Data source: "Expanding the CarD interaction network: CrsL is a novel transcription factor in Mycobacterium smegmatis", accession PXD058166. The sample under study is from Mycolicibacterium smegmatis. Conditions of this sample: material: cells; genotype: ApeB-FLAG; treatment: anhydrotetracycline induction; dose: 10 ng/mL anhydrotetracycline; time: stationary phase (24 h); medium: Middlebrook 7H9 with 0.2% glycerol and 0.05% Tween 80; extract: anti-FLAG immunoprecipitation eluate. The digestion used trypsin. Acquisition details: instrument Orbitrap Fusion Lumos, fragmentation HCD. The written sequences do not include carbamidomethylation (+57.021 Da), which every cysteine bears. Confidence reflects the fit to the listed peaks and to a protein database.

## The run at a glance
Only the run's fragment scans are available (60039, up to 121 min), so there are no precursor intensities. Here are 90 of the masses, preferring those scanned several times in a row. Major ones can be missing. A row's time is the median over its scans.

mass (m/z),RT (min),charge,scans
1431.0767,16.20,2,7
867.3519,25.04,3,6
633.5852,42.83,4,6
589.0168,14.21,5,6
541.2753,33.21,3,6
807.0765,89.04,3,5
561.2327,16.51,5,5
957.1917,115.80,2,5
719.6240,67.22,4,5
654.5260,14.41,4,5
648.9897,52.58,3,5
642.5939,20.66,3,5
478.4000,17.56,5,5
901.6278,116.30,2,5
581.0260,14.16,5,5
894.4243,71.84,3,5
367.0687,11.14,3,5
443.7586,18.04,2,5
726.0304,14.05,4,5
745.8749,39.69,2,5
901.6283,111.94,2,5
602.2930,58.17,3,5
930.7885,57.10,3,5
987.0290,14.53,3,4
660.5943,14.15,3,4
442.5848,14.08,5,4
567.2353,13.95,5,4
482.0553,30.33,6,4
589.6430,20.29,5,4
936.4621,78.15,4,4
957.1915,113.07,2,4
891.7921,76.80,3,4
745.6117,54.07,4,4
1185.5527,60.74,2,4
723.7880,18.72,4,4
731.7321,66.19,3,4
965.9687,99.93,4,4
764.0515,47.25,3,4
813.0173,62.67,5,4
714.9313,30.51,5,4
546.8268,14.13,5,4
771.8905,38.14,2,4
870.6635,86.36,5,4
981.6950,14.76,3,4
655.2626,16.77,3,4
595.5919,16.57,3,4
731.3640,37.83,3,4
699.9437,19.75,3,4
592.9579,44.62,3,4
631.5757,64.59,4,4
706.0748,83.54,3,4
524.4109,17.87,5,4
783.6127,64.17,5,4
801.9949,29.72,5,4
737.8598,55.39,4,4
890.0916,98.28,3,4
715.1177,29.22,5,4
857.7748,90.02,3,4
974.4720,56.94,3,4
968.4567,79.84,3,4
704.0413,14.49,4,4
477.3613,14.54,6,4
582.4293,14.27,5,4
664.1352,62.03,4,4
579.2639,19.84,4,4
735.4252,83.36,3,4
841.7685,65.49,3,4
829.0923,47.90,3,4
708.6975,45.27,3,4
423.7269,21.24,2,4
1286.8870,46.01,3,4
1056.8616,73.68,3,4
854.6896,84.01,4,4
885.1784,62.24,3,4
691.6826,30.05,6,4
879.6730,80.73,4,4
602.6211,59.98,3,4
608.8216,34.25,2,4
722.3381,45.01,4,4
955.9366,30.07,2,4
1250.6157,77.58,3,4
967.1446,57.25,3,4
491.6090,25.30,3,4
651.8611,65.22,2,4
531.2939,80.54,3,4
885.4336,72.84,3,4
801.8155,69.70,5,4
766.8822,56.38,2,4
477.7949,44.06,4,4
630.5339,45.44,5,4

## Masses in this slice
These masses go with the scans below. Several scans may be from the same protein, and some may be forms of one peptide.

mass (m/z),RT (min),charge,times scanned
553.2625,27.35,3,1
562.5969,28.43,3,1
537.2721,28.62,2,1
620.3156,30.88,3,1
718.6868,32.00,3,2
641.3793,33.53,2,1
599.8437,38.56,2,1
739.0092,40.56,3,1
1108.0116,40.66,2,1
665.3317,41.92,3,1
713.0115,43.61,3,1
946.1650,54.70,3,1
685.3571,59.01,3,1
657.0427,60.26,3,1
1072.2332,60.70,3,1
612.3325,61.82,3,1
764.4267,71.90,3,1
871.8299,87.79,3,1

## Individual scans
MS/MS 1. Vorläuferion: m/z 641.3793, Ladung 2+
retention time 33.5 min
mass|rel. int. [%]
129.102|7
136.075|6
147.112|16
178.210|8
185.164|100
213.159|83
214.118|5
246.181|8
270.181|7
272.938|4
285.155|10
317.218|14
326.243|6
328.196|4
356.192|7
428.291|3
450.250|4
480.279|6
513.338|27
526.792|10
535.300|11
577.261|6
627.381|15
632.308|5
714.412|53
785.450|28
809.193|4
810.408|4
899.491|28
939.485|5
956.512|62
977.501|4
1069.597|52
Candidates, best first:
1. LVLGNASNPVAVK - 99%
Marked peaks:
  129.102 y1-H2O
  147.112 y1
  185.164 a2
  213.159 b2
  246.181 y2
  270.181 VLG internal
  285.155 LGN internal
  317.218 y3
  326.243 b3
  356.192 LGNA internal
  450.250 y9++
  480.279 b5-NH3
  513.338 y5
  526.792 y11-NH3++
  535.300 y11++
  627.381 y6
  714.412 y7
  785.450 y8
  899.491 y9
  939.485 y10-NH3
  956.512 y10
  1069.597 y11

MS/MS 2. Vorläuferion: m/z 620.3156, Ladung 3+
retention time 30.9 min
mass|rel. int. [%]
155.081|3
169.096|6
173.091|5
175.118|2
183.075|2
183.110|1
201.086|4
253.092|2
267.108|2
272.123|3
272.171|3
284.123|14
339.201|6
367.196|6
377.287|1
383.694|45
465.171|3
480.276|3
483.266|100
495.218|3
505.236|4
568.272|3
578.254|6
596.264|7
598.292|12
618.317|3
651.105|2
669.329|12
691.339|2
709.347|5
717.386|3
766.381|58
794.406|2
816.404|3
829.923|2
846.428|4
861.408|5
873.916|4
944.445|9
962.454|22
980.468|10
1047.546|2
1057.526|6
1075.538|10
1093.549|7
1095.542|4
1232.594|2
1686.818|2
Candidates, best first:
1. EAALIEHDTLPADPNPR - 99%
Marked peaks:
  169.096 PA internal
  173.091 a2
  175.118 y1
  183.075 b2-H2O
  201.086 b2
  253.092 HD internal
  267.108 EH internal
  272.123 b3
  272.171 y2
  284.123 PAD internal
  367.196 b4-H2O
  383.694 y7++
  480.276 b5-H2O
  483.266 y4
  495.218 IEHD internal
  598.292 y5
  669.329 y6
  766.381 y7
  794.406 y14++
  829.923 y15++
  861.408 b8-H2O
  962.454 b9-H2O
  980.468 b9
  1075.538 b10-H2O
  1093.549 b10
  1095.542 y10
  1232.594 y11

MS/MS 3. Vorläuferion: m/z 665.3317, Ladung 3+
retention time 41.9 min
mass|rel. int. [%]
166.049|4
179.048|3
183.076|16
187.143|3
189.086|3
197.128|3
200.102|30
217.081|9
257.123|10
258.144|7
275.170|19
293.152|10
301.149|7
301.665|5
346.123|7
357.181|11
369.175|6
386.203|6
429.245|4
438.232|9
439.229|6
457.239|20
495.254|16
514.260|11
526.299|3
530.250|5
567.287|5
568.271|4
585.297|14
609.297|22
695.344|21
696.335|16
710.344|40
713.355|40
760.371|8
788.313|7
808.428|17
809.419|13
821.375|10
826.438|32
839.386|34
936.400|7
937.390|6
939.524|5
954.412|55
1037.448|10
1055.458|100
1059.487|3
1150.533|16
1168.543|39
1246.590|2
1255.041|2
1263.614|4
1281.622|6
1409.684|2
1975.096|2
Candidates, best first:
1. AQTGVQQILTDETNGYGAK - 99%
Marked peaks:
  183.076 b2-NH3
  189.086 TD-CO internal
  200.102 b2
  217.081 TD internal
  257.123 QQ internal
  258.144 y3-NH3
  275.170 y3
  301.149 b3
  346.123 TDE internal
  386.203 QTGV internal
  429.245 a5
  438.232 y4
  439.229 b5-H2O
  457.239 b5
  495.254 y5
  567.287 b6-H2O
  568.271 b6-NH3
  585.297 b6
  609.297 y6
  695.344 b7-H2O
  696.335 b7-NH3
  710.344 y7
  713.355 b7
  760.371 y14-H2O++
  808.428 b8-H2O
  809.419 b8-NH3
  821.375 y8-H2O
  826.438 b8
  839.386 y8
  936.400 y9-H2O
  937.390 y9-NH3
  939.524 b9
  954.412 y9
  1037.448 y10-H2O
  1055.458 y10
  1150.533 y11-H2O
  1168.543 y11
  1263.614 y12-H2O
  1281.622 y12
  1409.684 y13

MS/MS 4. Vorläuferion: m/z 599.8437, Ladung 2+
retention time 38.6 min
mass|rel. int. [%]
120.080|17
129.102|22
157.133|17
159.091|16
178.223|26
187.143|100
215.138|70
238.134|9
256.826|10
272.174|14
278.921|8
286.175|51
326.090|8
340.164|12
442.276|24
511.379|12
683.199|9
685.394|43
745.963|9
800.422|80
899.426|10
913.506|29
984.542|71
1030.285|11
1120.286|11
Candidates, best first:
1. TLAIDSGVGPIR - 90%
Marked peaks:
  187.143 a2
  215.138 b2
  286.175 b3
  442.276 y4
  685.394 y7
  800.422 y8
  913.506 y9
  984.542 y10

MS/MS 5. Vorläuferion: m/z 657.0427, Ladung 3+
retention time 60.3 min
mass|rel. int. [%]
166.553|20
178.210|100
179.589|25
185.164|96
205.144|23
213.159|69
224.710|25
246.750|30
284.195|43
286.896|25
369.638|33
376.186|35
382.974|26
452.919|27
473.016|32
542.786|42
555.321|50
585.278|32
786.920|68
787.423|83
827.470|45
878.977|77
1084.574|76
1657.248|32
Candidates, best first:
1. IVALFDLIGEASGKPVPSR - 90%
Marked peaks:
  185.164 a2
  213.159 b2
  284.195 b3
  376.186 LFD internal
  542.786 y11++
  555.321 y5
  786.920 y15++
  787.423 y15++ isotope
  827.470 y8
  878.977 y17++
  1084.574 y11

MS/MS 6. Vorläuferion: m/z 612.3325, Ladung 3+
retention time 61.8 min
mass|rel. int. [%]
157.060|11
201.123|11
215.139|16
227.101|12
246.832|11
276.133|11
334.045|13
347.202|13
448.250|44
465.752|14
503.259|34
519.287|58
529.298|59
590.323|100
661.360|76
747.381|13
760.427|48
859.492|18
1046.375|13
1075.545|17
Candidates, best first:
1. GAFNLGFAPTVVAAATATR - 99%
Marked peaks:
  201.123 TV internal
  276.133 b3
  347.202 y3
  448.250 y4
  503.259 b5
  519.287 y5
  529.298 y11++
  590.323 y6
  661.360 y7
  760.427 y8
  859.492 y9
  1075.545 b11

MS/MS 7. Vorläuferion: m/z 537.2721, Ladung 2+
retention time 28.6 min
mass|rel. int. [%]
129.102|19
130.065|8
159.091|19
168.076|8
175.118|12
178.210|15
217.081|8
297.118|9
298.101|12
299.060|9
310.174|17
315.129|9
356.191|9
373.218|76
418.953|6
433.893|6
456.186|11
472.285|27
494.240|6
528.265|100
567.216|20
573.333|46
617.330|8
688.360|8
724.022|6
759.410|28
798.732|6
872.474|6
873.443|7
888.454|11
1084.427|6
Candidates, best first:
1. QGEWTVPTR - 99%
Marked peaks:
  159.091 imm. W
  168.076 b2-H2O
  175.118 y1
  297.118 b3-H2O
  298.101 b3-NH3
  315.129 b3
  356.191 y3-NH3
  373.218 y3
  472.285 y4
  528.265 parent-H2O++
  573.333 y5
  759.410 y6
  888.454 y7

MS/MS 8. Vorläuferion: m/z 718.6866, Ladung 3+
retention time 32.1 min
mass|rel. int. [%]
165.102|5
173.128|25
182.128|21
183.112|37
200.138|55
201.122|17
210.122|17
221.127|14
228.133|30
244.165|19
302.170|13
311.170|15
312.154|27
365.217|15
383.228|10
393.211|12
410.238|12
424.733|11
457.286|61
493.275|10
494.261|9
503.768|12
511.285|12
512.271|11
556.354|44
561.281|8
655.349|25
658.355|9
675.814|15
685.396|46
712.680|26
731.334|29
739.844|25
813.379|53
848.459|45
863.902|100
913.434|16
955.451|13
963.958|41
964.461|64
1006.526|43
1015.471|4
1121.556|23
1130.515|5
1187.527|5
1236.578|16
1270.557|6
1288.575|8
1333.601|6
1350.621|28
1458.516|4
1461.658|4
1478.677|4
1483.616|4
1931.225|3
Candidates, best first:
1. QVTVTFQNDDGTYEVGRPK - 99%
Marked peaks:
  173.128 VT-CO internal
  183.112 VT-H2O internal
  200.138 a2
  201.122 VT internal
  210.122 b2-H2O
  228.133 b2
  244.165 y2
  302.170 TVT internal
  311.170 b3-H2O
  312.154 b3-NH3
  410.238 b4-H2O
  424.733 y7++
  457.286 y4
  503.768 y9++
  511.285 b5-H2O
  512.271 b5-NH3
  556.354 y5
  561.281 y10++
  658.355 b6-H2O
  675.814 y12++
  685.396 y6
  712.680 parent-H2O+++
  731.334 y13-NH3++
  739.844 y13++
  813.379 y14++
  848.459 y7
  863.902 y15++
  913.434 y16++
  955.451 y17-NH3++
  963.958 y17++
  964.461 y17++ isotope
  1006.526 y9
  1015.471 b9-H2O
  1121.556 y10
  1130.515 b10-H2O
  1187.527 b11-H2O
  1236.578 y11
  1288.575 b12-H2O
  1333.601 y12-NH3
  1350.621 y12
  1461.658 y13-NH3
  1478.677 y13

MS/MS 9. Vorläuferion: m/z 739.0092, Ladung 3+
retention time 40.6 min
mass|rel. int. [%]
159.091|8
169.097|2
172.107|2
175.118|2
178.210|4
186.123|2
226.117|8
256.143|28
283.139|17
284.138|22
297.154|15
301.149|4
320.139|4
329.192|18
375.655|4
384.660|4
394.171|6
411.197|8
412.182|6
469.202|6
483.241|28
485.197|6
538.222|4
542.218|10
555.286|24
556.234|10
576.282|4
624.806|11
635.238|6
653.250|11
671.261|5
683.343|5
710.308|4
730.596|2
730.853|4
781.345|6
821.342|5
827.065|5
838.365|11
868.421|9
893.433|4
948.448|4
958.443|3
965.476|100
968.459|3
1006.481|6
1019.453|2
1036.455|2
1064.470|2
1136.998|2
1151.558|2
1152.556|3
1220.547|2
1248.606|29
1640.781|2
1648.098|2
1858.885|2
Candidates, best first:
1. [Acetyl]-SGPQGSDPAQPWPGQQPEPGR - 99%
Marked peaks:
  159.091 imm. W
  169.097 PA internal
  175.118 y1
  226.117 PQ internal
  256.143 PW-CO internal
  283.139 GPQ internal
  284.138 PW internal
  297.154 PAQ internal
  329.192 y3
  394.171 b4-H2O
  411.197 PGQQ internal
  412.182 b4
  469.202 b5
  483.241 y9++
  485.197 PQGSD internal
  538.222 b6-H2O
  555.286 y5
  556.234 b6
  576.282 y10++
  624.806 y11++
  653.250 b7-H2O
  671.261 b7
  683.343 y6
  821.342 b9-H2O
  868.421 y8
  948.448 y9-NH3
  965.476 y9
  1064.470 b11
  1151.558 y10
  1152.556 y10 isotope
  1248.606 y11

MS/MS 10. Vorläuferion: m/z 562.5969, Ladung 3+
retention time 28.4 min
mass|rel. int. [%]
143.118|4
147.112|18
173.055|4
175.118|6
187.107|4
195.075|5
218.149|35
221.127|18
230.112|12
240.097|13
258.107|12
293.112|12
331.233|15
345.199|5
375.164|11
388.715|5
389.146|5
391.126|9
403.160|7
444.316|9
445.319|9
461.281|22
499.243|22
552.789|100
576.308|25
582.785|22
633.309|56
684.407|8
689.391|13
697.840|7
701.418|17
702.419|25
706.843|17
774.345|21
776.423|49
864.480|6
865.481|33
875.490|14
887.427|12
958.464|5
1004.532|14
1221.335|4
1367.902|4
Candidates, best first:
1. GDTFTCEVSIDGTKR - 99%
Marked peaks:
  173.055 b2
  175.118 y1
  345.199 y6++
  388.715 y7++
  389.146 CEV internal
  391.126 TCE internal
  403.160 b4-H2O
  461.281 y4
  576.308 y5
  582.785 y10++
  633.309 y11++
  689.391 y6
  697.840 y12-H2O++
  706.843 y12++
  776.423 y7
  875.490 y8
  1004.532 y9
Another precursor seems to contribute: QEYEQLIAK [z=2] - y1 147.112, y2 218.149, b2 258.107, y3 331.233, y4 444.316, y6 701.418, y7 864.480

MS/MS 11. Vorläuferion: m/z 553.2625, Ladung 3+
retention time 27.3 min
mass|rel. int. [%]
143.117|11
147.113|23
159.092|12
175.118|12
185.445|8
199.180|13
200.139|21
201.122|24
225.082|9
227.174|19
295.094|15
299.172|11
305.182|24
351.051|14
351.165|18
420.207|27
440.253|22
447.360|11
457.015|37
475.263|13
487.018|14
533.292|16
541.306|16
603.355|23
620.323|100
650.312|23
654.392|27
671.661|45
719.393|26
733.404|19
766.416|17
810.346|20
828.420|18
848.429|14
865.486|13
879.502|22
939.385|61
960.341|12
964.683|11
Candidates, best first:
1. KGDTFTCEVSIDGTK - 99%
Marked peaks:
  147.113 y1
  305.182 y3
  420.207 y4
  533.292 y5
  620.323 y6
  650.312 b6
  719.393 y7
  810.346 b7
  848.429 y8
  939.385 b8

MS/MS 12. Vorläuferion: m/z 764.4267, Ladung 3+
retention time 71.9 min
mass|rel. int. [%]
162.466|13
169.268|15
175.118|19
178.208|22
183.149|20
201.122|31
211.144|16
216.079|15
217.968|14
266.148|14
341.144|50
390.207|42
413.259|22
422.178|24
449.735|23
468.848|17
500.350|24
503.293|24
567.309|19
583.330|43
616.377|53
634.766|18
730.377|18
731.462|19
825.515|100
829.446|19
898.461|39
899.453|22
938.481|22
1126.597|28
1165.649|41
Candidates, best first:
1. IPEQVYVSPLPDQPLDVLLR - 90%
Marked peaks:
  175.118 y1
  183.149 a2
  211.144 b2
  341.144 PDQ internal
  413.259 y7++
  500.350 y4
  567.309 b5
  583.330 y10++
  730.377 b6
  825.515 y7
  829.446 b7
  898.461 b8-H2O
  899.453 b8-NH3
  1126.597 b10
  1165.649 y10

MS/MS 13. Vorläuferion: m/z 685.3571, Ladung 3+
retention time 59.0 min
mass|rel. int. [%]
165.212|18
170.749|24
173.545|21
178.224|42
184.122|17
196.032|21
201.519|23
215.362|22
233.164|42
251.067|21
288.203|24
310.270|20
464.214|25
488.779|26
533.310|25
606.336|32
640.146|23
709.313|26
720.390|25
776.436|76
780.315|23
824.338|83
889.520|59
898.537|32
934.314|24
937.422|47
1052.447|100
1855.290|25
Candidates, best first:
1. LHNAVALGLIDIDEFEER - 90%
Marked peaks:
  606.336 b6
  709.313 y5
  776.436 b8
  824.338 y6
  889.520 b9
  937.422 y7
  1052.447 y8

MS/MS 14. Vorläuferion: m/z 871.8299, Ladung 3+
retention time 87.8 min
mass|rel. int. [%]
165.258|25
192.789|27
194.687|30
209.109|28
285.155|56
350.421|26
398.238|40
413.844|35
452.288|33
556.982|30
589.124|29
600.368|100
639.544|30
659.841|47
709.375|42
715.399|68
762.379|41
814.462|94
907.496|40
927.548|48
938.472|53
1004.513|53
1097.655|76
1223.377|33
Candidates, best first:
1. NLGLAGPVNAPWQVVGLLVDGPVLSK - 90%
Marked peaks:
  285.155 b3
  398.238 b4
  600.368 y6
  715.399 y7
  814.462 y8
  907.496 b10
  927.548 y9
  1097.655 y11

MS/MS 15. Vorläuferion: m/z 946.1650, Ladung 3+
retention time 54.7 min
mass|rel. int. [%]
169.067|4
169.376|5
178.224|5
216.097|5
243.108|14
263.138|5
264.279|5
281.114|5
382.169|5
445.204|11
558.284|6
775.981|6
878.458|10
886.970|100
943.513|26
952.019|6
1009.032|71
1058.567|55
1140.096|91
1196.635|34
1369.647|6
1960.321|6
Candidates, best first:
1. TTNQLYVMLPGSNQLRPVYNLTSAR - 90%
Marked peaks:
  216.097 TN internal
  243.108 NQ internal
  263.138 YV internal
  445.204 b4
  558.284 b5
  878.458 y16-NH3++
  886.970 y16++
  943.513 y17++
  1009.032 y18++
  1058.567 y19++
  1140.096 y20++
  1196.635 y21++

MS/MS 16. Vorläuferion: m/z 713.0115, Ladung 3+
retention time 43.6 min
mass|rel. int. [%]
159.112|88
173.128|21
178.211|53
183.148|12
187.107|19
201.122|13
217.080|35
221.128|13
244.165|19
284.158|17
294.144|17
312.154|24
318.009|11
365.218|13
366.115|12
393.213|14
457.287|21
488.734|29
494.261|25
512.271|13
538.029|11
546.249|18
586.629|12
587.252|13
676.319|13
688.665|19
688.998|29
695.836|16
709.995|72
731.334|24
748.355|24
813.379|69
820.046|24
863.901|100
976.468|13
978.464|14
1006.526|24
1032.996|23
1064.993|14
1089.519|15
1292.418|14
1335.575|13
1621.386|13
Against scan 8, the neutral mass is about 17.03 Da lighter. Shared peaks include scan 8's y2, y4, y9, y14++ and y15++.
Candidates, best first:
1. [Gln->pyro-Glu]-QVTVTFQNDDGTYEVGRPK - 90%
Marked peaks:
  244.165 y2
  284.158 a3
  294.144 b3-H2O
  312.154 b3
  393.213 b4-H2O
  457.287 y4
  494.261 b5-H2O
  512.271 b5
  731.334 y13-NH3++
  813.379 y14++
  863.901 y15++
  1006.526 y9

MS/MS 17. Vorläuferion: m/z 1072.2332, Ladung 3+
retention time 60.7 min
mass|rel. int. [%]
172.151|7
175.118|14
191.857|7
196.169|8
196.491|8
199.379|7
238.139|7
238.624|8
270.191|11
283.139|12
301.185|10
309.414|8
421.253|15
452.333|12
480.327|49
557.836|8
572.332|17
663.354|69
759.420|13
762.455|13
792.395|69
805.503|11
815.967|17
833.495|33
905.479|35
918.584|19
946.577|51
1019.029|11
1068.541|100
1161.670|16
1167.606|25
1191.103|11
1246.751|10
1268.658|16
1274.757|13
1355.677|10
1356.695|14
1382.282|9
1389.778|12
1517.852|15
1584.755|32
Candidates, best first:
1. RLPLPANAIGTGIDQIGGDSTVYIEGGQFVR - 99%
Marked peaks:
  175.118 y1
  270.191 b2
  283.139 PAN internal
  421.253 y3
  452.333 a4
  480.327 b4
  572.332 b12-H2O++
  663.354 y6
  759.420 b15++
  762.455 b7
  792.395 y7
  805.503 a8
  815.967 b16++
  833.495 b8
  905.479 y8
  918.584 a9
  946.577 b9
  1068.541 y9
  1161.670 b12
  1167.606 y10
  1246.751 a13
  1268.658 y11
  1274.757 b13
  1355.677 y12
  1389.778 b14
  1584.755 y15

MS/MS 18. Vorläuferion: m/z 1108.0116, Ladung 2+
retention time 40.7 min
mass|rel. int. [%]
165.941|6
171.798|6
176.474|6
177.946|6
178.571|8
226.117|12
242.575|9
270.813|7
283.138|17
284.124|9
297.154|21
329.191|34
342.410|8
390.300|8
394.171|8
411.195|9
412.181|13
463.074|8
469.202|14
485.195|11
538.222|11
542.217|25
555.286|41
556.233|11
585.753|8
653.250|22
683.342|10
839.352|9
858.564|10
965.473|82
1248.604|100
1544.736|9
Same neutral mass as scan 9, at another charge and at about the same time. Shared peaks include that scan's b4, b5, b6, y3, y5, y6, y9 and y11.
Candidates, best first:
1. [Acetyl]-SGPQGSDPAQPWPGQQPEPGR - 99%
Marked peaks:
  226.117 PQ internal
  283.138 GPQ internal
  284.124 b3
  297.154 PAQ internal
  329.191 y3
  394.171 b4-H2O
  411.195 PGQQ internal
  412.181 b4
  469.202 b5
  485.195 PQGSD internal
  538.222 b6-H2O
  555.286 y5
  556.233 b6
  653.250 b7-H2O
  683.342 y6
  839.352 b9
  965.473 y9
  1248.604 y11

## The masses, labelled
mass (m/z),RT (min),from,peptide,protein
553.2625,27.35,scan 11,KGDTFTCEVSIDGTK,DUF4333 domain-containing protein (A0QZ37)
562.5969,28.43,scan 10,GDTFTCEVSIDGTKR,DUF4333 domain-containing protein (A0QZ37)
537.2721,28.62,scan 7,QGEWTVPTR,DUF1707 domain-containing protein (A0QVI4)
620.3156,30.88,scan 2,EAALIEHDTLPADPNPR,eccB1
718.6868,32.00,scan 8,QVTVTFQNDDGTYEVGRPK,DUF4333 domain-containing protein (A0QZ37)
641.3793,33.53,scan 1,LVLGNASNPVAVK,eccB1
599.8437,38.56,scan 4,TLAIDSGVGPIR,eccB1
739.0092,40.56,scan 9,[Acetyl]-SGPQGSDPAQPWPGQQPEPGR,DUF4333 domain-containing protein (A0QZ37)
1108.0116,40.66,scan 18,[Acetyl]-SGPQGSDPAQPWPGQQPEPGR,DUF4333 domain-containing protein (A0QZ37)
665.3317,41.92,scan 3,AQTGVQQILTDETNGYGAK,DUF4333 domain-containing protein (A0QZ37)
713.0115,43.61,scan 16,[Gln->pyro-Glu]-QVTVTFQNDDGTYEVGRPK,DUF4333 domain-containing protein (A0QZ37)
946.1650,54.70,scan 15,TTNQLYVMLPGSNQLRPVYNLTSAR,eccB1
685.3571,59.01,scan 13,LHNAVALGLIDIDEFEER,DUF1707 domain-containing protein (A0QVI4)
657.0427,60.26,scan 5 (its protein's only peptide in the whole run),IVALFDLIGEASGKPVPSR,ATP-dependent protease La (LON) domain subfamily protein (A0QQQ5) (rests on one peptide)
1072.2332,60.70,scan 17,RLPLPANAIGTGIDQIGGDSTVYIEGGQFVR,eccB1
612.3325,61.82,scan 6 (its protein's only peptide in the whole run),GAFNLGFAPTVVAAATATR,Isochorismatase hydrolase (A0R239) (rests on one peptide)
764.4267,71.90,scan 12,IPEQVYVSPLPDQPLDVLLR,eccB1
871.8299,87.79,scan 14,NLGLAGPVNAPWQVVGLLVDGPVLSK,eccB1

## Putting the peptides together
- Scans 1, 2, 4, 12, 14, 15 and 17: 7 peptides of ESX-1 secretion system ATPase EccB1 (eccB1, A0QNJ0). These scans cover residues 81-118, 173-184, 321-340, 368-398 and 430-472 of its 479 residues.
- Scans 3, 8, 9, 10, 11, 16 and 18: 5 peptides of DUF4333 domain-containing protein (MSMEG_3884, A0QZ37). These scans cover residues 16-36, 218-236 and 253-287 of its 287 residues.
- Scans 7 and 13: 2 peptides of DUF1707 domain-containing protein (MSMEG_2585, A0QVI4). These scans cover residues 25-42 and 88-96 of its 195 residues.